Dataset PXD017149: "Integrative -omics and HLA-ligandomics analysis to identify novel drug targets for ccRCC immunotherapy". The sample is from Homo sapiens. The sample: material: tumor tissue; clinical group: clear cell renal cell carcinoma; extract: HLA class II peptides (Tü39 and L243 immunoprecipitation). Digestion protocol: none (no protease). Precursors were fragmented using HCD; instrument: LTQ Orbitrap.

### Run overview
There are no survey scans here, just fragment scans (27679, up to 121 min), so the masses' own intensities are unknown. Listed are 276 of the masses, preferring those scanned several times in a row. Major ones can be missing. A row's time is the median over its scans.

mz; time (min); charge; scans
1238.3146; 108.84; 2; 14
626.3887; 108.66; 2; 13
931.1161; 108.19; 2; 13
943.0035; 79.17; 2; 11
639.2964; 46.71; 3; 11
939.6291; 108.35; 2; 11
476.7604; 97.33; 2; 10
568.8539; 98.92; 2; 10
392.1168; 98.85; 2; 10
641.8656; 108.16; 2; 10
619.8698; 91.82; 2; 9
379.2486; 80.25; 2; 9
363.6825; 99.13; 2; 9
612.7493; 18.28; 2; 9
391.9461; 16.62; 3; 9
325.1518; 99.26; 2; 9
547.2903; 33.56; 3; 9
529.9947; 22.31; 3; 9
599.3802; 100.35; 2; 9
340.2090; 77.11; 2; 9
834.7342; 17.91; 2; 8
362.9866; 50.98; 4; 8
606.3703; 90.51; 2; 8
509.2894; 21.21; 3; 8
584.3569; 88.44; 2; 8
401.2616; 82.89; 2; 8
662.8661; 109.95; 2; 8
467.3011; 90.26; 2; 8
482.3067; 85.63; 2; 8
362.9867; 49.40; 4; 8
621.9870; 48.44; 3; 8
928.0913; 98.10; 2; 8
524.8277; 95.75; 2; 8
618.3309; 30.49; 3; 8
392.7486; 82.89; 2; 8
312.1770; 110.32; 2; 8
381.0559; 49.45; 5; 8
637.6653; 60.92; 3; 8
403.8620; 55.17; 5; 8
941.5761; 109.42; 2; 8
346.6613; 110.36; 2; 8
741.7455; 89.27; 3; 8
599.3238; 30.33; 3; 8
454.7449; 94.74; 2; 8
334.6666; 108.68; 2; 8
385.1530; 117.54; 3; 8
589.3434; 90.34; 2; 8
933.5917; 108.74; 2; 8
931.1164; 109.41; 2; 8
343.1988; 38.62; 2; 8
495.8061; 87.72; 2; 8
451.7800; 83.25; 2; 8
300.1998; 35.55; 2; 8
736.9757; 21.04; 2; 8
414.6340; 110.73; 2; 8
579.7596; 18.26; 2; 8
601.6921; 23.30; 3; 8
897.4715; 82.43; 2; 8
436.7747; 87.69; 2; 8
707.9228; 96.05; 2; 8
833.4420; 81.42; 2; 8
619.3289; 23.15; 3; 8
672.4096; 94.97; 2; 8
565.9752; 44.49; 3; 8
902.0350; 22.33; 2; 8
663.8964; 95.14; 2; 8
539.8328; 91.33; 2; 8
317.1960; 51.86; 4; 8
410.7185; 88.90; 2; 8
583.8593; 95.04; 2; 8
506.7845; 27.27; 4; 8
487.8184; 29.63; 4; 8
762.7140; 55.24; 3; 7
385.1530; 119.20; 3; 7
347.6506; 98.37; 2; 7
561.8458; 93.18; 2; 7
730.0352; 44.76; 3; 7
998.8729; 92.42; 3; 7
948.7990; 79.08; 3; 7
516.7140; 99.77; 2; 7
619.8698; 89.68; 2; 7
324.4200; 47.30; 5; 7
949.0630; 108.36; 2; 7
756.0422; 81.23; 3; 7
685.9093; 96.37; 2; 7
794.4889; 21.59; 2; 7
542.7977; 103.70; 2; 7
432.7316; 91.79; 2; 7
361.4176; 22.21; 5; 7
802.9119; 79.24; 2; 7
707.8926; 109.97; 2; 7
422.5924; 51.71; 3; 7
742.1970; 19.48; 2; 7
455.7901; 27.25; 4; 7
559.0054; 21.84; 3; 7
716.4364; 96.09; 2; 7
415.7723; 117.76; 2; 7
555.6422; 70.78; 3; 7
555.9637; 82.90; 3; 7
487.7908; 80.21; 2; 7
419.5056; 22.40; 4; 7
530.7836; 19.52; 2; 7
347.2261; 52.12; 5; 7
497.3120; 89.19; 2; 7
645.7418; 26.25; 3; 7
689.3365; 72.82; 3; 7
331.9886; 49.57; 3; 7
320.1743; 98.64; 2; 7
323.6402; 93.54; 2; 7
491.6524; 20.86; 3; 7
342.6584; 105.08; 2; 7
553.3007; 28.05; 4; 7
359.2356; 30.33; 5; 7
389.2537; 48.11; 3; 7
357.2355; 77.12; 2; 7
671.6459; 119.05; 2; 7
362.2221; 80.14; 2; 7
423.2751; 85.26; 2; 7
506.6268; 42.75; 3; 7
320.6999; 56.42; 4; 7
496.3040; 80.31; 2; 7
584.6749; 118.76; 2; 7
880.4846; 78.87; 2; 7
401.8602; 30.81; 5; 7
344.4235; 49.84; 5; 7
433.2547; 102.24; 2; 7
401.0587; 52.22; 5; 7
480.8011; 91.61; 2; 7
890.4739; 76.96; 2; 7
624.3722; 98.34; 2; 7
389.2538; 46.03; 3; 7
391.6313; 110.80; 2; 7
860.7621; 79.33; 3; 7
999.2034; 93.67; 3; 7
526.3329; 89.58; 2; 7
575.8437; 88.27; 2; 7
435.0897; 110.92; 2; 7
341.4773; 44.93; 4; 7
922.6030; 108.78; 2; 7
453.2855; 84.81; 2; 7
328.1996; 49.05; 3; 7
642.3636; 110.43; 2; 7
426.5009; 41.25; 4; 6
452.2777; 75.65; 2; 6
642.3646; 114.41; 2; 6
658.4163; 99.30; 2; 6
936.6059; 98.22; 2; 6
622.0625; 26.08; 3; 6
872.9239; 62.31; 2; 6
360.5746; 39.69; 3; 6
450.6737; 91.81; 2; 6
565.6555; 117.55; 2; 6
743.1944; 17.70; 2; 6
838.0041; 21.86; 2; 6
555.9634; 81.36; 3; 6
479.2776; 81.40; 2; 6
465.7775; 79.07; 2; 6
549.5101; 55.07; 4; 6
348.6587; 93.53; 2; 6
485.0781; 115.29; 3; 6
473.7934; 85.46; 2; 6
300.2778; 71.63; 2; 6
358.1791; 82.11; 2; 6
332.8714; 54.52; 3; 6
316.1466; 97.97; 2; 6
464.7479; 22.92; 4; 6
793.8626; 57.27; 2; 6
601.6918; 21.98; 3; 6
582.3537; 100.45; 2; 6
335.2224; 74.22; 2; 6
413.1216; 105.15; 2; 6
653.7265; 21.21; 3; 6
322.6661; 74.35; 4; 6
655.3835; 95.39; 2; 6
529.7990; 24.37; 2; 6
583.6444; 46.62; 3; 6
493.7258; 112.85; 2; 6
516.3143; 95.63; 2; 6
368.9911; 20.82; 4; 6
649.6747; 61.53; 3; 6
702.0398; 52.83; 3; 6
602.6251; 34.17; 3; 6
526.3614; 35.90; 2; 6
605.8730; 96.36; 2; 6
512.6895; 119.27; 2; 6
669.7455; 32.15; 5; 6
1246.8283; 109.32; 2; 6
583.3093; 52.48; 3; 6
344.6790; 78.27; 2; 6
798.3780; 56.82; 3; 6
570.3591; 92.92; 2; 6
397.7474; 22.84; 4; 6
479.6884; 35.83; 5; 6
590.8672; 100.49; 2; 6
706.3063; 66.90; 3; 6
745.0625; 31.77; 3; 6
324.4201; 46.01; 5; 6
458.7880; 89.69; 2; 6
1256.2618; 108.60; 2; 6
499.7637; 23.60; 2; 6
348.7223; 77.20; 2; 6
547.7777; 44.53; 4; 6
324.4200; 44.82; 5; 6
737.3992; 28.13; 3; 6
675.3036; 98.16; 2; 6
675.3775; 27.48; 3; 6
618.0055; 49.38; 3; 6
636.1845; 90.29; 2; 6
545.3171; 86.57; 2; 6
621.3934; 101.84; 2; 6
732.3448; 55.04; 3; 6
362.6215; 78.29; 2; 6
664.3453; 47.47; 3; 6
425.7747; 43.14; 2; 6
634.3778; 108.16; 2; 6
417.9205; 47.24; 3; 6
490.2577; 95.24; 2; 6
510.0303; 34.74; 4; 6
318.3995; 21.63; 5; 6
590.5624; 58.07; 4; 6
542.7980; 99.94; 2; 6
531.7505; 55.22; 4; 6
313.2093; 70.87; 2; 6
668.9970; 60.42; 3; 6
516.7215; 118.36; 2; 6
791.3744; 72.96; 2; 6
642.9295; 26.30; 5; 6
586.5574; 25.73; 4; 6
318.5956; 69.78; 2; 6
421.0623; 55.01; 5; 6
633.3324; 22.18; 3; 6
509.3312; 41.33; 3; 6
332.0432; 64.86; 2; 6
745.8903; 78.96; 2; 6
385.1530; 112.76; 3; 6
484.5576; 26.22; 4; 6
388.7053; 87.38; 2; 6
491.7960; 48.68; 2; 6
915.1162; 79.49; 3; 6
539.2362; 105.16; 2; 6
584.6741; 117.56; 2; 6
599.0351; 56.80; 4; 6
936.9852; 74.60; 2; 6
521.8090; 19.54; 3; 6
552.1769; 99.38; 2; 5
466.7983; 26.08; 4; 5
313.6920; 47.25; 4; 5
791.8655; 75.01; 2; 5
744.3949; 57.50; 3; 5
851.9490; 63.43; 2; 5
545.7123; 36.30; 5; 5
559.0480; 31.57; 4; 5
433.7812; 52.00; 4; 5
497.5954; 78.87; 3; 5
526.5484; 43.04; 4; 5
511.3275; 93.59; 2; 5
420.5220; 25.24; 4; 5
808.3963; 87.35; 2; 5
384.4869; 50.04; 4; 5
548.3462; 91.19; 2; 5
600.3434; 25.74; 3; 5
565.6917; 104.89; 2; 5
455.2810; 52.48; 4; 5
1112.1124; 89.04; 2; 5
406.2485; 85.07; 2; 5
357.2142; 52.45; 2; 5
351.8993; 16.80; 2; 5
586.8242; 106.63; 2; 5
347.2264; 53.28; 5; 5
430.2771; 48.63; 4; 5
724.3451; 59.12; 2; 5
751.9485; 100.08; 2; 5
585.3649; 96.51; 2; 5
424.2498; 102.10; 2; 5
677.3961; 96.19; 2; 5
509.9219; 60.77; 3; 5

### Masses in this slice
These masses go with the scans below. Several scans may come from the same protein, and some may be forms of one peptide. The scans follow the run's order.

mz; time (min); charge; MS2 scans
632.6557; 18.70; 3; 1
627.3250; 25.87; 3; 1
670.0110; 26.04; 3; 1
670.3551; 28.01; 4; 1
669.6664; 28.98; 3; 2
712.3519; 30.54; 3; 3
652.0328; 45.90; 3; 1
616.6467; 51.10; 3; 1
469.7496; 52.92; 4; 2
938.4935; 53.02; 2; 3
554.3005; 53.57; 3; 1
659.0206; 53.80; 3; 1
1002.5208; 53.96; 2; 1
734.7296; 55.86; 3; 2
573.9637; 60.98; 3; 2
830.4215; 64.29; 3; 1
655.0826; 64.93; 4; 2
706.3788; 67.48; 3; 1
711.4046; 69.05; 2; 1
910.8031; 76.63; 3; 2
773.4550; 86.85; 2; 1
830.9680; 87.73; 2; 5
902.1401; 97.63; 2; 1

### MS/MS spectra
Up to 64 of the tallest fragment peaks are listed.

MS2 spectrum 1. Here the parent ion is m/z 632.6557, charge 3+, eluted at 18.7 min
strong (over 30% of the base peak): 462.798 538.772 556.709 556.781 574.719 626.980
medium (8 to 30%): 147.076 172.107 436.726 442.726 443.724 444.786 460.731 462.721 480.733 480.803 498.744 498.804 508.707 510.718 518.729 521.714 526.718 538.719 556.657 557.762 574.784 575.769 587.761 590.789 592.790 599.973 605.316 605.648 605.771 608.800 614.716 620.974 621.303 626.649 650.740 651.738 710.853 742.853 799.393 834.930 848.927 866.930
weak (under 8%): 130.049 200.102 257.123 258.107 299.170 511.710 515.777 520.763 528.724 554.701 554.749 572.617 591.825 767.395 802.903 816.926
Match: QAVLHM(+15.99)EQRKQQQQQ
Probability correct: 0.90
Protein: Nucleobindin-1 (NUCB1, Q02818)
Fragment matches:
* 130.049 = y(1)-17
* 147.076 = y(1)
* 172.107 = a(2)
* 200.102 = b(2)
* 257.123 = y(2)-18
* 258.107 = y(2)-17
* 299.170 = b(3)
* 626.649 = precursor-18^3+
* 626.980 = precursor-17^3+
* 710.853 = y(11)-64^2+
* 742.853 = y(11)^2+
* 767.395 = y(12)-64^2+
* 799.393 = y(12)^2+
* 802.903 = b(13)-17^2+
* 816.926 = y(13)-64^2+
* 848.927 = y(13)^2+
* 866.930 = b(14)-17^2+

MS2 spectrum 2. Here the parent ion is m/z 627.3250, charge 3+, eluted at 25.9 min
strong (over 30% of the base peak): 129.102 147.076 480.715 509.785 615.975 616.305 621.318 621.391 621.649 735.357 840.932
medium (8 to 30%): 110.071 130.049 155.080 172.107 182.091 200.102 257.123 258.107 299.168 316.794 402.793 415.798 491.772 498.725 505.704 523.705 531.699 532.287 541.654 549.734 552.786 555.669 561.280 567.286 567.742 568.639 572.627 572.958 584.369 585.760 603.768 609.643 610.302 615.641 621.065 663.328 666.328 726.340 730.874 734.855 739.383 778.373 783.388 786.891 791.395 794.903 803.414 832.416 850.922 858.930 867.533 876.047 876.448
Against scan 1, this peptide measures about 15.99 Da lighter. The peaks in common include that scan's b(2), b(3) and y(1). Moved by the same mass, divided by the ion's charge: that scan's y(11)^2+ to 734.855, y(12)^2+ to 791.395, y(13)^2+ to 840.932.
Match: QAVLHMEQRKQQQQQ
Probability correct: 0.99
Protein: Nucleobindin-1 (NUCB1, Q02818)
Fragment matches:
* 110.071 = H immonium
* 130.049 = y(1)-17
* 147.076 = y(1)
* 172.107 = a(2)
* 182.091 = b(2)-18
* 200.102 = b(2)
* 257.123 = y(2)-18
* 258.107 = y(2)-17
* 299.168 = b(3)
* 532.287 = b(5)-17
* 621.318 = precursor-18^3+
* 621.649 = precursor-17^3+
* 663.328 = b(6)-17
* 666.328 = y(10)^2+
* 726.340 = y(11)-17^2+
* 730.874 = b(12)-17^2+
* 734.855 = y(11)^2+
* 735.357 = y(11)^2+ 13C
* 739.383 = b(12)^2+
* 791.395 = y(12)^2+
* 794.903 = b(13)-17^2+
* 803.414 = b(13)^2+
* 832.416 = y(13)-17^2+
* 840.932 = y(13)^2+
* 858.930 = b(14)-17^2+
* 876.448 = y(14)^2+

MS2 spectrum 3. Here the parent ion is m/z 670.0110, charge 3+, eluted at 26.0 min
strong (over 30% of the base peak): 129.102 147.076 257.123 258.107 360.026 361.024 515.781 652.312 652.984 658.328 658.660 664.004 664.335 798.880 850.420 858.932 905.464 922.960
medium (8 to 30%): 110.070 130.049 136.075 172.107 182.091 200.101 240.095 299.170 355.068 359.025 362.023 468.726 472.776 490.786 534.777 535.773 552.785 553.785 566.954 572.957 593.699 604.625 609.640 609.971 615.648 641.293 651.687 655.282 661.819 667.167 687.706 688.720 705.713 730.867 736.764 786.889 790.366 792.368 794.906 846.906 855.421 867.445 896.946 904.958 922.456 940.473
Relative to scan 2, this peptide measures about 128.06 Da heavier. Recurring here: that scan's b(2), b(3) and y(1). Moved by the same mass, divided by the ion's charge: scan 2's b(13)^2+ to 867.445 (b(14)^2+ here), y(11)^2+ to 798.880 (y(12)^2+ here), y(12)^2+ to 855.421 (y(13)^2+ here), y(13)^2+ to 904.958 (y(14)^2+ here), y(14)^2+ to 940.473 (y(15)^2+ here).
Match: QAVLHMEQRKQQQQQQ
Probability correct: 0.90
Protein: Nucleobindin-1 (NUCB1, Q02818)
Fragment matches:
* 110.070 = H immonium
* 130.049 = y(1)-17
* 147.076 = y(1)
* 172.107 = a(2)
* 182.091 = b(2)-18
* 200.101 = b(2)
* 257.123 = y(2)-18
* 258.107 = y(2)-17
* 299.170 = b(3)
* 664.004 = precursor-18^3+
* 664.335 = precursor-17^3+
* 730.867 = b(12)-17^2+
* 790.366 = y(12)-17^2+
* 792.368 = b(7)-17
* 794.906 = b(13)-17^2+
* 798.880 = y(12)^2+
* 846.906 = y(13)-17^2+
* 855.421 = y(13)^2+
* 858.932 = b(14)-17^2+
* 867.445 = b(14)^2+
* 904.958 = y(14)^2+
* 905.464 = y(14)^2+ 13C
* 922.456 = b(15)-18^2+
* 922.960 = b(15)-17^2+
* 940.473 = y(15)^2+

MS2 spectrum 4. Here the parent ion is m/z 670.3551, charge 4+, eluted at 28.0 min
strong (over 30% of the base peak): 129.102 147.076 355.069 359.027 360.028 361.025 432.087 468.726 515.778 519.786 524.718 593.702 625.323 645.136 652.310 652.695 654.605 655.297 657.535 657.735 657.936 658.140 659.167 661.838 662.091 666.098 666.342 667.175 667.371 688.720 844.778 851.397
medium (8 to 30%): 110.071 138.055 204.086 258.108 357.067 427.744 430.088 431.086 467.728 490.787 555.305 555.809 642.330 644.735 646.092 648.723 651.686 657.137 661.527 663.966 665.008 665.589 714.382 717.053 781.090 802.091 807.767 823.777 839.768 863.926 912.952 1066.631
Match: KRELQQAVLHM(+15.99)EQRKQQQQQQ
Probability correct: 0.60
Protein: Nucleobindin-1 (NUCB1, Q02818), if the peptide is right
Fragment matches:
* 110.071 = H immonium
* 147.076 = y(1)
* 258.108 = y(2)-17
* 427.744 = b(7)^2+
* 666.098 = precursor-17^4+
* 802.091 = b(19)^3+
* 844.778 = b(20)^3+
* 912.952 = y(14)^2+
* 1066.631 = b(9)

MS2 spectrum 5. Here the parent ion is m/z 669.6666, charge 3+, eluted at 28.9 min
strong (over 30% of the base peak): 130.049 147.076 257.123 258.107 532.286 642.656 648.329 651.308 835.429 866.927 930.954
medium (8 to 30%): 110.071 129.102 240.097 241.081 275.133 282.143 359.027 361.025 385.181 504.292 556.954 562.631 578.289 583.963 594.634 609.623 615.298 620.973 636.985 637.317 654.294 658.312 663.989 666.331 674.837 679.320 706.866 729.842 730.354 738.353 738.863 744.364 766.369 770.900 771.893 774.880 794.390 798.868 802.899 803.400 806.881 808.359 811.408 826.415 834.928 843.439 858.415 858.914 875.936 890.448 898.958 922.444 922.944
Against scan 2, this peptide measures about 127.02 Da heavier. Recurring here: scan 2's y(1). Moved by the same mass, divided by the ion's charge: scan 2's b(12)^2+ to 802.899 (b(13)^2+ here), b(13)^2+ to 866.927 (b(14)^2+ here).
Match: (-17.03)-QAVLHM(+15.99)EQRKQQQQQQ
Probability correct: 0.99
Protein: Nucleobindin-1 (NUCB1, Q02818)
Fragment matches:
* 110.071 = H immonium
* 130.049 = y(1)-17
* 147.076 = y(1)
* 257.123 = y(2)-18
* 258.107 = y(2)-17
* 275.133 = y(2)
* 282.143 = b(3)
* 385.181 = y(3)-18
* 504.292 = a(5)
* 532.286 = b(5)
* 648.329 = precursor-64^3+
* 663.989 = precursor-17^3+
* 666.331 = b(11)-17^2+
* 674.837 = b(11)^2+
* 679.320 = b(6)
* 729.842 = y(11)-17^2+
* 730.354 = b(12)-17^2+
* 738.353 = y(11)^2+
* 738.863 = b(12)^2+
* 744.364 = b(7)-64
* 774.880 = y(12)-64^2+
* 794.390 = b(13)-17^2+
* 802.899 = b(13)^2+
* 803.400 = b(13)^2+ 13C
* 806.881 = y(12)^2+
* 808.359 = b(7)
* 858.415 = b(14)-17^2+
* 858.914 = b(14)-17^2+ 13C
* 866.927 = b(14)^2+
* 922.444 = b(15)-17^2+
* 922.944 = b(15)-17^2+ 13C
* 930.954 = b(15)^2+

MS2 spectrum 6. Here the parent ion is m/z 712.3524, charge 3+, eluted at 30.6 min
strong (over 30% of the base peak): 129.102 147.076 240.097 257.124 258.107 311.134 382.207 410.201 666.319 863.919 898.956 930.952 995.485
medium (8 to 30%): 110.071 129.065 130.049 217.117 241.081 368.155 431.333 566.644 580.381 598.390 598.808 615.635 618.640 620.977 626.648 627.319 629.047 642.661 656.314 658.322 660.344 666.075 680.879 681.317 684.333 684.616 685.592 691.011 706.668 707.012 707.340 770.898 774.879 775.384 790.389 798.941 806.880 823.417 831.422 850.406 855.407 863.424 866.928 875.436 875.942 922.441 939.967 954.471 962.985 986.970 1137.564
Compared with scan 5, the neutral mass is about 128.06 Da heavier. The peaks in common include that scan's y(1) and y(12)^2+. Shifted by that mass, divided by the ion's charge: scan 5's b(3) to 410.201 (b(4) here), b(5) to 660.344 (b(6) here), b(13)^2+ to 866.928 (b(14)^2+ here), b(14)^2+ to 930.952 (b(15)^2+ here).
Match: (-17.03)-QQAVLHM(+15.99)EQRKQQQQQQ
Probability correct: 0.99
Protein: Nucleobindin-1 (NUCB1, Q02818)
Fragment matches:
* 110.071 = H immonium
* 129.065 = y(1)-18
* 130.049 = y(1)-17
* 147.076 = y(1)
* 240.097 = b(2)
* 257.124 = y(2)-18
* 258.107 = y(2)-17
* 311.134 = b(3)
* 382.207 = a(4)
* 410.201 = b(4)
* 656.314 = y(10)-17^2+
* 660.344 = b(6)
* 691.011 = precursor-64^3+
* 706.668 = precursor-17^3+
* 774.879 = y(12)-64^2+
* 775.384 = y(12)-64^2+ 13C
* 806.880 = y(12)^2+
* 831.422 = y(13)-64^2+
* 863.424 = y(13)^2+
* 863.919 = y(13)^2+ 13C
* 866.928 = b(14)^2+
* 922.441 = b(15)-17^2+
* 930.952 = b(15)^2+
* 939.967 = y(15)-17^2+

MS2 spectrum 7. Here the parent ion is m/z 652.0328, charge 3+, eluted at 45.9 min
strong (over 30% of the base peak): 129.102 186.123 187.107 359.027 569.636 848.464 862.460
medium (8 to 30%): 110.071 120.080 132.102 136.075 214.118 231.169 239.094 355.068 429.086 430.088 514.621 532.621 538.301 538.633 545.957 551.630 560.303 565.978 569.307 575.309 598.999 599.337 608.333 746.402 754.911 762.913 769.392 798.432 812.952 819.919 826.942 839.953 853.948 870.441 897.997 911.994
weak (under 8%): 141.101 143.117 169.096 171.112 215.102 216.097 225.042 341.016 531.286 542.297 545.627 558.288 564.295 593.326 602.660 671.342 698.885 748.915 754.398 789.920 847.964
Match: SQGRLEAQKRELQQAVL
Probability correct: 0.99
Protein: Nucleobindin-1 (NUCB1, Q02818)
Fragment matches:
* 132.102 = y(1)
* 216.097 = b(2)
* 231.169 = y(2)
* 542.297 = b(5)
* 569.307 = b(10)-17^2+
* 671.342 = b(6)
* 698.885 = b(12)^2+
* 754.398 = b(13)-17^2+
* 762.913 = b(13)^2+
* 826.942 = b(14)^2+
* 853.948 = b(15)-17^2+
* 862.460 = b(15)^2+
* 870.441 = b(8)
* 911.994 = b(16)^2+

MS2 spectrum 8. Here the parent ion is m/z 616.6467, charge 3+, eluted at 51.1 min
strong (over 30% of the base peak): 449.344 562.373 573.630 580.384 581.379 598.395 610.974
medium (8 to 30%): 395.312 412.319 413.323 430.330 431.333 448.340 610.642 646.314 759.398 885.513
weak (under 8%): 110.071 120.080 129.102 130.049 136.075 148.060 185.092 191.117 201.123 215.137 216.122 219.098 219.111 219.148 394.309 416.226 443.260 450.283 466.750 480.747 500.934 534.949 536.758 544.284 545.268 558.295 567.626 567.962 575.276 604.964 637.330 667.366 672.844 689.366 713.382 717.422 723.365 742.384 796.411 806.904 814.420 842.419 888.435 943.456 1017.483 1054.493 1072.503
Match: ELRRFEEELAAREAE
Probability correct: 0.99
Protein: Nucleobindin-1 (NUCB1, Q02818)
Fragment matches:
* 120.080 = F immonium
* 130.049 = y(1)-18
* 148.060 = y(1)
* 191.117 = b(3)-18^2+
* 215.137 = a(2)
* 219.098 = y(2)
* 416.226 = b(6)^2+
* 480.747 = b(7)^2+
* 536.758 = b(8)-17^2+
* 545.268 = b(8)^2+
* 573.630 = y(14)^3+
* 575.276 = y(5)
* 610.642 = precursor-18^3+
* 610.974 = precursor-17^3+
* 637.330 = b(10)^2+
* 646.314 = y(6)
* 672.844 = b(11)^2+
* 759.398 = y(7)
* 806.904 = b(13)-17^2+
* 814.420 = b(6)-17
* 842.419 = b(14)-17^2+
* 888.435 = y(8)
* 943.456 = b(7)-17
* 1017.483 = y(9)
* 1072.503 = b(8)-17

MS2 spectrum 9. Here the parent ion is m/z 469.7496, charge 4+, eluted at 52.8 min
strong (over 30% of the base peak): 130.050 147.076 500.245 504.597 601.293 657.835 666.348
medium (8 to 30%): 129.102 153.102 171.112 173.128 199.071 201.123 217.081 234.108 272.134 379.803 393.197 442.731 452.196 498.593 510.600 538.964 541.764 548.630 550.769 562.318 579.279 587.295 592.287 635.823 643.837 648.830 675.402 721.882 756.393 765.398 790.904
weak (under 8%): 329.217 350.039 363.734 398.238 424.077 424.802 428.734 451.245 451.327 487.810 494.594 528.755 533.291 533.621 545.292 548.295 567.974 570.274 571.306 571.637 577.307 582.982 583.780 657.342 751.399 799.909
Match: RDRDLEVDTTLKSLSQ
Probability correct: 0.99
Protein: Collagen alpha-1(I) chain (COL1A1, P02452)
Fragment matches:
* 130.050 = y(1)-17
* 147.076 = y(1)
* 173.128 = internal SL-28
* 201.123 = internal SL
* 217.081 = y(2)-17
* 234.108 = y(2)
* 272.134 = b(2)
* 329.217 = internal LKS
* 393.197 = b(6)^2+
* 442.731 = b(7)^2+
* 500.245 = b(8)^2+
* 510.600 = b(13)^3+
* 541.764 = b(9)-18^2+
* 545.292 = y(5)-17
* 548.295 = b(14)^3+
* 548.630 = b(14)^3+ 13C
* 550.769 = b(9)^2+
* 562.318 = y(5)
* 577.307 = b(15)^3+
* 592.287 = b(10)-18^2+
* 601.293 = b(10)^2+
* 648.830 = b(11)-18^2+
* 657.835 = b(11)^2+
* 675.402 = y(6)
* 721.882 = b(12)^2+
* 756.393 = b(13)-18^2+
* 765.398 = b(13)^2+

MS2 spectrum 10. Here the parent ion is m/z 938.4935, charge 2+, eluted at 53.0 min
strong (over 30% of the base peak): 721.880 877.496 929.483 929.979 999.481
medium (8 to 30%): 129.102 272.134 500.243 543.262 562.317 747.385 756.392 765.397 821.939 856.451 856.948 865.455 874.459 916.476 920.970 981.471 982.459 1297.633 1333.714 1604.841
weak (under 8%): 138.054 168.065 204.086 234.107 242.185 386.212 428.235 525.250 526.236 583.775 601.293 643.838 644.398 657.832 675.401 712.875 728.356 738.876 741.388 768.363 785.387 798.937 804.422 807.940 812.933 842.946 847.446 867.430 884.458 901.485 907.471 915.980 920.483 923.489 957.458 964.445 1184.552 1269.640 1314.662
Same neutral mass as scan 9, at another charge and at about the same time. Shared peaks include scan 9's b(8)^2+, b(10)^2+, b(11)^2+, b(12)^2+, b(13)^2+, y(2), y(5) and y(6).
Match: RDRDLEVDTTLKSLSQ
Probability correct: 0.99
Protein: Collagen alpha-1(I) chain (COL1A1, P02452)
Fragment matches:
* 234.107 = y(2)
* 242.185 = internal LK
* 272.134 = b(2)
* 428.235 = b(3)
* 500.243 = b(8)^2+
* 525.250 = b(4)-18
* 526.236 = b(4)-17
* 543.262 = b(4)
* 562.317 = y(5)
* 601.293 = b(10)^2+
* 657.832 = b(11)^2+
* 675.401 = y(6)
* 712.875 = b(12)-18^2+
* 721.880 = b(12)^2+
* 756.392 = b(13)-18^2+
* 765.397 = b(13)^2+
* 768.363 = b(6)-17
* 785.387 = b(6)
* 812.933 = b(14)-18^2+
* 821.939 = b(14)^2+
* 856.451 = b(15)-18^2+
* 856.948 = b(15)-17^2+
* 865.455 = b(15)^2+
* 867.430 = b(7)-17
* 877.496 = y(8)
* 884.458 = b(7)
* 929.483 = precursor-18^2+
* 929.979 = precursor-17^2+
* 981.471 = b(8)-18
* 982.459 = b(8)-17
* 999.481 = b(8)
* 1184.552 = b(10)-17
* 1297.633 = b(11)-17
* 1314.662 = b(11)
* 1333.714 = y(12)
* 1604.841 = y(14)

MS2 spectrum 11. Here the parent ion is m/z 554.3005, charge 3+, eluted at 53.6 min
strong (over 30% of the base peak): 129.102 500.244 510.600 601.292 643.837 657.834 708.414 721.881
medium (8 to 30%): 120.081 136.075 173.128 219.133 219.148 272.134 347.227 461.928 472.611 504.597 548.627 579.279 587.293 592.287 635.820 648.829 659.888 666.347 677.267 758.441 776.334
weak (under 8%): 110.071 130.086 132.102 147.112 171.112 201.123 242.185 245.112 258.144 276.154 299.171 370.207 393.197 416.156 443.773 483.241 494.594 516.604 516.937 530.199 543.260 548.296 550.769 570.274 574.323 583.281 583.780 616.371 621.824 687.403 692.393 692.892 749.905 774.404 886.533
Relative to scan 9, the neutral mass is about 215.09 Da lighter. Recurring here: scan 9's b(2), b(6)^2+, b(8)^2+, b(9)^2+, b(10)^2+, b(11)^2+ and b(12)^2+. Shifted by that mass: scan 9's y(5) to 347.227 (y(3) here).
Match: RDRDLEVDTTLKSL
Probability correct: 0.99
Protein: Collagen alpha-1(I) chain (COL1A1, P02452)
Fragment matches:
* 132.102 = y(1)
* 201.123 = y(2)-18
* 219.133 = y(2)
* 272.134 = b(2)
* 347.227 = y(3)
* 393.197 = b(6)^2+
* 500.244 = b(8)^2+
* 543.260 = b(4)
* 548.296 = precursor-18^3+
* 548.627 = precursor-17^3+
* 550.769 = b(9)^2+
* 592.287 = b(10)-18^2+
* 601.292 = b(10)^2+
* 648.829 = b(11)-18^2+
* 657.834 = b(11)^2+
* 721.881 = b(12)^2+

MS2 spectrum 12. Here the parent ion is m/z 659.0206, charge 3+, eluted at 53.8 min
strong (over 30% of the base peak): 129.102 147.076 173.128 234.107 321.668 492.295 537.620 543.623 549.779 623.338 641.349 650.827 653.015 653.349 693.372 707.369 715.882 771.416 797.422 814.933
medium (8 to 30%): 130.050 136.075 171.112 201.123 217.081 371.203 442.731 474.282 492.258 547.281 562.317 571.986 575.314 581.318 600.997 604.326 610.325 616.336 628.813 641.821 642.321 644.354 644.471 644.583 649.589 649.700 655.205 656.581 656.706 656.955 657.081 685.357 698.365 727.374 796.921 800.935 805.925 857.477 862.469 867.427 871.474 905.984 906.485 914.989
Against scan 10, this peptide measures about 99.07 Da heavier. The peaks in common include that scan's y(2) and y(5). Moved by the same mass, divided by the ion's charge: scan 10's b(2) to 371.203 (b(3) here), b(8)^2+ to 549.779 (b(9)^2+ here), b(10)^2+ to 650.827 (b(11)^2+ here), b(11)^2+ to 707.369 (b(12)^2+ here), b(12)^2+ to 771.416 (b(13)^2+ here).
Match: VRDRDLEVDTTLKSLSQ
Probability correct: 0.99
Protein: Collagen alpha-1(I) chain (COL1A1, P02452)
Fragment matches:
* 130.050 = y(1)-17
* 147.076 = y(1)
* 173.128 = internal SL-28
* 201.123 = internal SL
* 217.081 = y(2)-17
* 234.107 = y(2)
* 321.668 = b(5)^2+
* 371.203 = b(3)
* 442.731 = b(7)^2+
* 549.779 = b(9)^2+
* 562.317 = y(5)
* 641.821 = b(11)-18^2+
* 642.321 = b(11)-18^2+ 13C
* 650.827 = b(11)^2+
* 653.015 = precursor-18^3+
* 653.349 = precursor-17^3+
* 698.365 = b(12)-18^2+
* 707.369 = b(12)^2+
* 771.416 = b(13)^2+
* 805.925 = b(14)-18^2+
* 814.933 = b(14)^2+
* 862.469 = b(15)-18^2+
* 867.427 = b(7)-17
* 871.474 = b(15)^2+
* 905.984 = b(16)-18^2+
* 906.485 = b(16)-18^2+ 13C
* 914.989 = b(16)^2+

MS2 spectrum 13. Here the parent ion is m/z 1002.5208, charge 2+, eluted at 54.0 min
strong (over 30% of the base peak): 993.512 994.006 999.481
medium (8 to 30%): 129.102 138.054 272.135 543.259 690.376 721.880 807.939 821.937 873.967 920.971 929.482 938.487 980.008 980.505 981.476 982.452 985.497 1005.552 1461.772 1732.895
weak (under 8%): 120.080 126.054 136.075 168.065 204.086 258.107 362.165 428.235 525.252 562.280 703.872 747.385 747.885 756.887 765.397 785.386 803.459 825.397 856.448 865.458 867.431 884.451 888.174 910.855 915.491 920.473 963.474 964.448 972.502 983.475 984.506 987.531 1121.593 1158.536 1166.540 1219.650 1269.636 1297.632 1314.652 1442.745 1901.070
Relative to scan 10, this peptide measures about 128.05 Da heavier. The peaks in common include scan 10's b(6), b(7), b(8), b(11), b(12)^2+, b(13)^2+, b(14)^2+ and b(15)^2+. Moved by the same mass: scan 10's y(2) to 362.165 (y(3) here), y(5) to 690.376 (y(6) here), y(6) to 803.459 (y(7) here), y(8) to 1005.552 (y(9) here), y(12) to 1461.772 (y(13) here).
Match: RDRDLEVDTTLKSLSQQ
Probability correct: 0.99
Protein: Collagen alpha-1(I) chain (COL1A1, P02452)
Fragment matches:
* 258.107 = y(2)-17
* 272.135 = b(2)
* 362.165 = y(3)
* 428.235 = b(3)
* 525.252 = b(4)-18
* 543.259 = b(4)
* 562.280 = y(5)
* 690.376 = y(6)
* 721.880 = b(12)^2+
* 756.887 = b(13)-17^2+
* 765.397 = b(13)^2+
* 785.386 = b(6)
* 803.459 = y(7)
* 821.937 = b(14)^2+
* 856.448 = b(15)-18^2+
* 865.458 = b(15)^2+
* 867.431 = b(7)-17
* 884.451 = b(7)
* 920.473 = b(16)-18^2+
* 920.971 = b(16)-17^2+
* 929.482 = b(16)^2+
* 981.476 = b(8)-18
* 982.452 = b(8)-17
* 993.512 = precursor-18^2+
* 994.006 = precursor-17^2+
* 999.481 = b(8)
* 1005.552 = y(9)
* 1219.650 = y(11)
* 1297.632 = b(11)-17
* 1314.652 = b(11)
* 1442.745 = b(12)
* 1461.772 = y(13)
* 1732.895 = y(15)

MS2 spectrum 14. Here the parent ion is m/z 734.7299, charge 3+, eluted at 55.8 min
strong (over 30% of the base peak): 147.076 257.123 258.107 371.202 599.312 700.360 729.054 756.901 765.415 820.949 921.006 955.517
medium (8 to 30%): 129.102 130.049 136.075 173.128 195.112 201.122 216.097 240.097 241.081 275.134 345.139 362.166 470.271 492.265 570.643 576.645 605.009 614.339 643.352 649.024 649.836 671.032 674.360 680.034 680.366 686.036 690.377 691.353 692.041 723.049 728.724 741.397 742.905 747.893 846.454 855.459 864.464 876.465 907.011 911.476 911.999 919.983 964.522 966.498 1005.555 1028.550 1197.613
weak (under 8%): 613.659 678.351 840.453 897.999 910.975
Compared with scan 13, this peptide measures about 198.14 Da heavier. Shared peaks include scan 13's y(3), y(6) and y(9). Moved by the same mass, divided by the ion's charge: that scan's b(2) to 470.271 (b(4) here), b(4) to 741.397 (b(6) here), b(8) to 1197.613 (b(10) here), b(12)^2+ to 820.949 (b(14)^2+ here), b(13)^2+ to 864.464 (b(15)^2+ here).
Match: VVRDRDLEVDTTLKSLSQQ
Probability correct: 0.99
Protein: Collagen alpha-1(I) chain (COL1A1, P02452)
Fragment matches:
* 130.049 = y(1)-17
* 147.076 = y(1)
* 173.128 = internal SL-28
* 201.122 = internal SL
* 216.097 = internal SQ
* 257.123 = y(2)-18
* 258.107 = y(2)-17
* 275.134 = y(2)
* 345.139 = y(3)-17
* 362.166 = y(3)
* 371.202 = b(6)^2+
* 470.271 = b(4)
* 492.265 = b(8)^2+
* 599.312 = b(10)^2+
* 649.836 = b(11)^2+
* 690.377 = y(6)
* 691.353 = b(12)-18^2+
* 700.360 = b(12)^2+
* 728.724 = precursor-18^3+
* 729.054 = precursor-17^3+
* 741.397 = b(6)
* 747.893 = b(13)-18^2+
* 756.901 = b(13)^2+
* 820.949 = b(14)^2+
* 855.459 = b(15)-18^2+
* 864.464 = b(15)^2+
* 911.999 = b(16)-18^2+
* 921.006 = b(16)^2+
* 955.517 = b(17)-18^2+
* 964.522 = b(17)^2+
* 966.498 = b(8)-17
* 1005.555 = y(9)
* 1028.550 = b(18)^2+
* 1197.613 = b(10)

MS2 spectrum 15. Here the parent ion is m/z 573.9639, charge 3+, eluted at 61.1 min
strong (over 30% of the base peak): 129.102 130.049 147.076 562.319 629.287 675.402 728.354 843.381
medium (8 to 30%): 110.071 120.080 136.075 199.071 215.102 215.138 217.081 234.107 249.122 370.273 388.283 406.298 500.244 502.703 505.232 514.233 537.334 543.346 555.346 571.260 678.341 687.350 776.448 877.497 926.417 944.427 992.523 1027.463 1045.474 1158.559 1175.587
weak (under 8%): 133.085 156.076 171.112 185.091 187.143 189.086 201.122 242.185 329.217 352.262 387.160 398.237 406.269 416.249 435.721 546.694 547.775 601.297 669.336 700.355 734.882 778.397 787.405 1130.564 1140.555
Against scan 9, the neutral mass is about 156.10 Da lighter. The peaks in common include that scan's y(1), y(2), y(5) and y(6). Moved by the same mass, divided by the ion's charge: scan 9's b(13)^2+ to 687.350 (b(12)^2+ here).
Match: DRDLEVDTTLKSLSQ
Probability correct: 0.99
Protein: Collagen alpha-1(I) chain (COL1A1, P02452)
Fragment matches:
* 130.049 = y(1)-17
* 147.076 = y(1)
* 187.143 = internal TL-28
* 201.122 = internal SL
* 215.102 = internal VD
* 215.138 = internal TL
* 217.081 = y(2)-17
* 234.107 = y(2)
* 242.185 = internal LK
* 329.217 = internal LKS
* 387.160 = b(3)
* 416.249 = internal KSLS
* 500.244 = b(4)
* 514.233 = b(9)-18^2+
* 562.319 = y(5)
* 629.287 = b(5)
* 675.402 = y(6)
* 678.341 = b(12)-18^2+
* 687.350 = b(12)^2+
* 700.355 = a(6)
* 728.354 = b(6)
* 734.882 = b(13)-18^2+
* 776.448 = y(7)
* 778.397 = b(14)-18^2+
* 787.405 = b(14)^2+
* 843.381 = b(7)
* 877.497 = y(8)
* 926.417 = b(8)-18
* 944.427 = b(8)
* 992.523 = y(9)
* 1027.463 = b(9)-18
* 1045.474 = b(9)
* 1130.564 = a(10)
* 1140.555 = b(10)-18
* 1158.559 = b(10)

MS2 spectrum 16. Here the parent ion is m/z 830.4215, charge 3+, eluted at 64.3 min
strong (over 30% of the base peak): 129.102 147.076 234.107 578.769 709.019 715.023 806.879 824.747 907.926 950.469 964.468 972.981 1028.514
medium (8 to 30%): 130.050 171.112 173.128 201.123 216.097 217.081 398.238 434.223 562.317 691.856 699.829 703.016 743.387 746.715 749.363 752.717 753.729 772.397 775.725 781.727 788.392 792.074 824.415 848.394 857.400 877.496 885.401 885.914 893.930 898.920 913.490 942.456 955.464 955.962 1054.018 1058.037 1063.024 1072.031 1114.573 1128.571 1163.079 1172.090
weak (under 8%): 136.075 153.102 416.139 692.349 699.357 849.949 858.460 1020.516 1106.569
Against scan 12, this peptide measures about 514.20 Da heavier. Shared peaks include that scan's y(1), y(2) and y(5). Shifted by that mass, divided by the ion's charge: scan 12's b(3) to 885.401 (b(8) here), b(5)^2+ to 578.769 (b(10)^2+ here), b(7)^2+ to 699.829 (b(12)^2+ here), b(9)^2+ to 806.879 (b(14)^2+ here), b(11)^2+ to 907.926 (b(16)^2+ here).
Match: DDANVVRDRDLEVDTTLKSLSQ
Probability correct: 0.99
Protein: Collagen alpha-1(I) chain (COL1A1, P02452)
Fragment matches:
* 130.050 = y(1)-17
* 147.076 = y(1)
* 173.128 = internal SL-28
* 201.123 = internal SL
* 216.097 = y(2)-18
* 217.081 = y(2)-17
* 234.107 = y(2)
* 416.139 = b(4)
* 434.223 = y(4)
* 562.317 = y(5)
* 578.769 = b(10)^2+
* 699.829 = b(12)^2+
* 749.363 = b(13)^2+
* 753.729 = y(20)^3+
* 792.074 = y(21)^3+
* 806.879 = b(14)^2+
* 824.415 = precursor-18^3+
* 824.747 = precursor-17^3+
* 848.394 = b(15)-18^2+
* 857.400 = b(15)^2+
* 877.496 = y(8)
* 885.401 = b(8)
* 898.920 = b(16)-18^2+
* 907.926 = b(16)^2+
* 955.464 = b(17)-18^2+
* 955.962 = b(17)-17^2+
* 964.468 = b(17)^2+
* 1028.514 = b(18)^2+
* 1063.024 = b(19)-18^2+
* 1072.031 = b(19)^2+
* 1128.571 = b(20)^2+
* 1163.079 = b(21)-18^2+
* 1172.090 = b(21)^2+

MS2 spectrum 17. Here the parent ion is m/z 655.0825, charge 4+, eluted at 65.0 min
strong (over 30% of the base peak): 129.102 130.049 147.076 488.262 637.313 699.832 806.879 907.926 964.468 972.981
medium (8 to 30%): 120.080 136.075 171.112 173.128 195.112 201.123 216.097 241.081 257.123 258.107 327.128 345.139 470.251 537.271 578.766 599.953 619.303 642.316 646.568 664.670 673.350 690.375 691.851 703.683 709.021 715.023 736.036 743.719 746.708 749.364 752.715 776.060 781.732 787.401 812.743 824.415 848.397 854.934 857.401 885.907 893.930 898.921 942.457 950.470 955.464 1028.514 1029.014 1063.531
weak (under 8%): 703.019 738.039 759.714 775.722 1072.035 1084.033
Against scan 16, this peptide measures about 128.06 Da heavier. The peaks in common include that scan's b(13)^2+, b(14)^2+, b(15)^2+, b(16)^2+, b(17)^2+, b(18)^2+, b(19)^2+ and y(1). Moved by the same mass: scan 16's y(5) to 690.375 (y(6) here).
Match: DDANVVRDRDLEVDTTLKSLSQQ
Probability correct: 0.99
Protein: Collagen alpha-1(I) chain (COL1A1, P02452)
Fragment matches:
* 130.049 = y(1)-17
* 147.076 = y(1)
* 173.128 = internal SL-28
* 201.123 = internal SL
* 216.097 = internal SQ
* 257.123 = y(2)-18
* 258.107 = y(2)-17
* 345.139 = y(3)-17
* 578.766 = b(10)^2+
* 673.350 = y(6)-17
* 690.375 = y(6)
* 699.832 = b(12)^2+
* 715.023 = b(19)^3+
* 749.364 = b(13)^2+
* 752.715 = b(20)^3+
* 781.732 = b(21)^3+
* 806.879 = b(14)^2+
* 824.415 = b(22)^3+
* 848.397 = b(15)-18^2+
* 857.401 = b(15)^2+
* 898.921 = b(16)-18^2+
* 907.926 = b(16)^2+
* 955.464 = b(17)-18^2+
* 964.468 = b(17)^2+
* 1028.514 = b(18)^2+
* 1029.014 = b(18)^2+ 13C
* 1072.035 = b(19)^2+

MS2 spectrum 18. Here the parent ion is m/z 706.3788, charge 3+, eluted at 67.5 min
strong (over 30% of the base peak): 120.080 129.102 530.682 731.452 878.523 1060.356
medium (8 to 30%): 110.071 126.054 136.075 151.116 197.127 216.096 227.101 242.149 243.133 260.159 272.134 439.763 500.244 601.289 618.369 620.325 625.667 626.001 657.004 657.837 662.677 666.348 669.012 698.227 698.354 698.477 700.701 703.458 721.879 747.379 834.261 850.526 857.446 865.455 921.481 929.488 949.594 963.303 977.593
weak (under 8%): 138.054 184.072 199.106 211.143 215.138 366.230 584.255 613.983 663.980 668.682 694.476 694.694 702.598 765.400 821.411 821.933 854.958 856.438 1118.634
Against scan 13, the neutral mass is about 113.09 Da heavier. The peaks in common include that scan's b(2), b(12)^2+, b(13)^2+, b(14)^2+, b(15)^2+ and b(16)^2+. Moved by the same mass: scan 13's y(9) to 1118.634 (y(10) here).
Match: RDRDLEVDTTLKSLSQQI
Probability correct: 0.99
Protein: Collagen alpha-1(I) chain (COL1A1, P02452)
Fragment matches:
* 242.149 = y(2)-18
* 243.133 = y(2)-17
* 260.159 = y(2)
* 272.134 = b(2)
* 500.244 = b(8)^2+
* 601.289 = b(10)^2+
* 657.837 = b(11)^2+
* 700.701 = precursor-17^3+
* 721.879 = b(12)^2+
* 765.400 = b(13)^2+
* 821.933 = b(14)^2+
* 856.438 = b(15)-18^2+
* 865.455 = b(15)^2+
* 929.488 = b(16)^2+
* 1118.634 = y(10)

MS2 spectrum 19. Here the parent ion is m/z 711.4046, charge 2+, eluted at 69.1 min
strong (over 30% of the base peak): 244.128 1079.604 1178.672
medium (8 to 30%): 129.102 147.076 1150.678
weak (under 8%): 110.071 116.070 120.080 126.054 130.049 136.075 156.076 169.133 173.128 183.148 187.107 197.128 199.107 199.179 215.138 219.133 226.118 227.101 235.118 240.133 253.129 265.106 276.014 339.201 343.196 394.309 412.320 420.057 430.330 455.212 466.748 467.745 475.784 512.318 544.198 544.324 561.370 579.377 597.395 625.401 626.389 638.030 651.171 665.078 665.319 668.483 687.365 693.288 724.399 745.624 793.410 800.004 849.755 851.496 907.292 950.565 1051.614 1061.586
Match: LLERLPEVEVPQ
Probability correct: 0.99
Protein: Nucleobindin-1 (NUCB1, Q02818)
Fragment matches:
* 130.049 = y(1)-17
* 147.076 = y(1)
* 169.133 = internal VP-28
* 197.128 = internal VP
* 199.179 = a(2)
* 226.118 = y(2)-18
* 227.101 = y(2)-17
* 244.128 = y(2)
* 343.196 = y(3)
* 455.212 = y(4)-17
* 475.784 = b(8)^2+
* 512.318 = b(4)
* 625.401 = b(5)
* 851.496 = b(7)
* 950.565 = b(8)
* 1051.614 = a(9)
* 1061.586 = b(9)-18
* 1079.604 = b(9)
* 1150.678 = a(10)
* 1178.672 = b(10)

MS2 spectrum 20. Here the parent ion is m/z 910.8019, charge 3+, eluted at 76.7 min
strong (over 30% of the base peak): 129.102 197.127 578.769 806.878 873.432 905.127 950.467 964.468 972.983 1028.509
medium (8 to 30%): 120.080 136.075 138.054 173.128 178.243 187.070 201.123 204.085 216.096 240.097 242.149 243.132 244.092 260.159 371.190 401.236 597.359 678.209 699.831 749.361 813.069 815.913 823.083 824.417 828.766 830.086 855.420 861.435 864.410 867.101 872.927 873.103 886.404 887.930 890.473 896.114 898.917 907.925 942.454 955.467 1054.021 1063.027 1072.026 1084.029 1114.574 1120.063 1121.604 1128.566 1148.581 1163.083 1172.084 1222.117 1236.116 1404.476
Relative to scan 17, the neutral mass is about 113.08 Da heavier. Shared peaks include scan 17's b(10)^2+, b(12)^2+, b(13)^2+, b(14)^2+, b(16)^2+, b(17)^2+, b(18)^2+ and b(19)^2+. Moved by the same mass: that scan's y(1) to 260.159 (y(2) here).
Match: DDANVVRDRDLEVDTTLKSLSQQI
Probability correct: 0.90
Protein: Collagen alpha-1(I) chain (COL1A1, P02452)
Fragment matches:
* 173.128 = internal SL-28
* 187.070 = internal DA
* 201.123 = internal SL
* 216.096 = internal SQ
* 242.149 = y(2)-18
* 243.132 = y(2)-17
* 260.159 = y(2)
* 371.190 = y(3)-17
* 578.769 = b(10)^2+
* 699.831 = b(12)^2+
* 749.361 = b(13)^2+
* 806.878 = b(14)^2+
* 898.917 = b(16)-18^2+
* 905.127 = precursor-17^3+
* 907.925 = b(16)^2+
* 955.467 = b(17)-18^2+
* 964.468 = b(17)^2+
* 1028.509 = b(18)^2+
* 1063.027 = b(19)-18^2+
* 1072.026 = b(19)^2+
* 1120.063 = b(20)-17^2+
* 1128.566 = b(20)^2+
* 1163.083 = b(21)-18^2+
* 1172.084 = b(21)^2+
* 1236.116 = b(22)^2+

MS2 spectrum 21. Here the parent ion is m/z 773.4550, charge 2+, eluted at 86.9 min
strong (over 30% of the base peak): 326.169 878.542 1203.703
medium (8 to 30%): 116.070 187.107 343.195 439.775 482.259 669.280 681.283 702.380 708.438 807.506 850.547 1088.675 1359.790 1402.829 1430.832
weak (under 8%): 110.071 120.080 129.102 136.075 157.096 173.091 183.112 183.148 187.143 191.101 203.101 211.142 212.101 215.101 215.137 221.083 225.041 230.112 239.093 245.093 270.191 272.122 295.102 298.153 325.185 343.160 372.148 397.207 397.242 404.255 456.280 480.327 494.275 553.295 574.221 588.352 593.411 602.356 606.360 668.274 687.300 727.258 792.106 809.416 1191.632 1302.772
Match: RLPIIDVAPLDVGAP
Probability correct: 0.99
Protein: Collagen alpha-1(I) chain (COL1A1, P02452)
Fragment matches:
* 116.070 = y(1)
* 129.102 = internal VG-28
* 157.096 = internal VG
* 183.148 = internal LP-28
* 187.107 = y(2)
* 211.142 = internal LP
* 215.101 = internal DV
* 270.191 = b(2)
* 272.122 = internal DVG
* 325.185 = y(4)-18
* 326.169 = internal PLD
* 343.160 = internal DVGA
* 343.195 = y(4)
* 397.207 = internal APLD
* 404.255 = b(7)^2+
* 439.775 = b(8)^2+
* 480.327 = b(4)
* 482.259 = internal PLDVG
* 553.295 = y(6)-18
* 593.411 = b(5)
* 602.356 = b(11)^2+
* 708.438 = b(6)
* 807.506 = b(7)
* 850.547 = a(8)
* 878.542 = b(8)
* 1088.675 = b(10)
* 1203.703 = b(11)
* 1302.772 = b(12)
* 1359.790 = b(13)
* 1402.829 = a(14)
* 1430.832 = b(14)

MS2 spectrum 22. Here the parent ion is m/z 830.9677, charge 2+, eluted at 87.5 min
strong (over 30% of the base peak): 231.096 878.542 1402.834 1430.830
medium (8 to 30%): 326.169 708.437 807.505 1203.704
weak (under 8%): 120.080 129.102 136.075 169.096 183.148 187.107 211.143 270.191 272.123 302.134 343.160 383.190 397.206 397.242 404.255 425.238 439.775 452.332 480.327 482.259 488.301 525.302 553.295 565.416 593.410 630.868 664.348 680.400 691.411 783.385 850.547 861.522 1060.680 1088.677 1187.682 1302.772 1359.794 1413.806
Compared with scan 21, the neutral mass is about 115.03 Da heavier. The peaks in common include scan 21's b(7), b(8), b(8)^2+, b(10), b(11), b(12), b(13) and b(14). Moved by the same mass: scan 21's y(1) to 231.096 (y(2) here), y(2) to 302.134 (y(3) here).
Match: RLPIIDVAPLDVGAPD
Probability correct: 0.99
Protein: Collagen alpha-1(I) chain (COL1A1, P02452)
Fragment matches:
* 169.096 = internal AP
* 183.148 = internal LP-28
* 211.143 = internal LP
* 231.096 = y(2)
* 270.191 = b(2)
* 272.123 = internal DVG
* 302.134 = y(3)
* 326.169 = internal PLD
* 343.160 = internal DVGA
* 383.190 = internal DVAP
* 397.206 = internal APLD
* 425.238 = internal PLDV
* 439.775 = b(8)^2+
* 452.332 = a(4)
* 480.327 = b(4)
* 482.259 = internal PLDVG
* 488.301 = b(9)^2+
* 553.295 = internal PLDVGA
* 565.416 = a(5)
* 593.410 = b(5)
* 680.400 = b(13)^2+
* 691.411 = b(6)-17
* 708.437 = b(6)
* 783.385 = y(8)
* 807.505 = b(7)
* 850.547 = a(8)
* 861.522 = b(8)-17
* 878.542 = b(8)
* 1060.680 = a(10)
* 1088.677 = b(10)
* 1203.704 = b(11)
* 1302.772 = b(12)
* 1359.794 = b(13)
* 1402.834 = a(14)
* 1413.806 = b(14)-17
* 1430.830 = b(14)

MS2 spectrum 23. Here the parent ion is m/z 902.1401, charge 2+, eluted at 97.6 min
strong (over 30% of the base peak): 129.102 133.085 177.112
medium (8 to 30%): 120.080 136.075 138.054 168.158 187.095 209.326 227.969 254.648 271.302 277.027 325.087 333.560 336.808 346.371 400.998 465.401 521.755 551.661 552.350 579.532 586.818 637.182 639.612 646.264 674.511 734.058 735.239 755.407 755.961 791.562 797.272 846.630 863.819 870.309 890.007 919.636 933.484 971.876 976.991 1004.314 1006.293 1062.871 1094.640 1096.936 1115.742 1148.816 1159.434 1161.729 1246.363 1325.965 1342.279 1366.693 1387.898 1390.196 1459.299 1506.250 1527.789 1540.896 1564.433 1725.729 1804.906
Match: no reliable match

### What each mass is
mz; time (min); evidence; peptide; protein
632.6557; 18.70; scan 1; QAVLHM(+15.99)EQRKQQQQQ; NUCB1
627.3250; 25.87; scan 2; QAVLHMEQRKQQQQQ; NUCB1
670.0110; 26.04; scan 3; QAVLHMEQRKQQQQQQ; NUCB1
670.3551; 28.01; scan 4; KRELQQAVLHM(+15.99)EQRKQQQQQQ (uncertain); NUCB1, if the peptide is right
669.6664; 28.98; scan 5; (-17.03)-QAVLHM(+15.99)EQRKQQQQQQ; NUCB1
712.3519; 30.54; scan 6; (-17.03)-QQAVLHM(+15.99)EQRKQQQQQQ; NUCB1
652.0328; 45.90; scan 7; SQGRLEAQKRELQQAVL; NUCB1
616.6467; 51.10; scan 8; ELRRFEEELAAREAE; NUCB1
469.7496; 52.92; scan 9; RDRDLEVDTTLKSLSQ; COL1A1
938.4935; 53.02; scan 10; RDRDLEVDTTLKSLSQ; COL1A1
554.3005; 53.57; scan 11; RDRDLEVDTTLKSL; COL1A1
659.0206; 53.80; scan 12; VRDRDLEVDTTLKSLSQ; COL1A1
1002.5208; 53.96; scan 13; RDRDLEVDTTLKSLSQQ; COL1A1
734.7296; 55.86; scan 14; VVRDRDLEVDTTLKSLSQQ; COL1A1
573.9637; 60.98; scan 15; DRDLEVDTTLKSLSQ; COL1A1
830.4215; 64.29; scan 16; DDANVVRDRDLEVDTTLKSLSQ; COL1A1
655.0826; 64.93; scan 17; DDANVVRDRDLEVDTTLKSLSQQ; COL1A1
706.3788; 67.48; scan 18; RDRDLEVDTTLKSLSQQI; COL1A1
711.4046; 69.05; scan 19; LLERLPEVEVPQ; NUCB1
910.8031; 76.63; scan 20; DDANVVRDRDLEVDTTLKSLSQQI; COL1A1
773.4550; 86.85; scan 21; RLPIIDVAPLDVGAP; COL1A1
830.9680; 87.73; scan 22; RLPIIDVAPLDVGAPD; COL1A1
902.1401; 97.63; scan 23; unassigned; -

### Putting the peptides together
- Scans 1, 2, 3, 5, 6, 7, 8 and 19: 6 peptides of Nucleobindin-1 (NUCB1, Q02818). These scans cover residues 346-360, 378-406 and 448-459 of its 461 residues. Scan 4 may belong here too.
- Scans 9, 10, 11, 12, 13, 14, 15, 16, 17, 18, 20, 21 and 22: 12 peptides of Collagen alpha-1(I) chain (COL1A1, P02452). These scans cover residues 1219-1242 and 1436-1451 of its 1464 residues.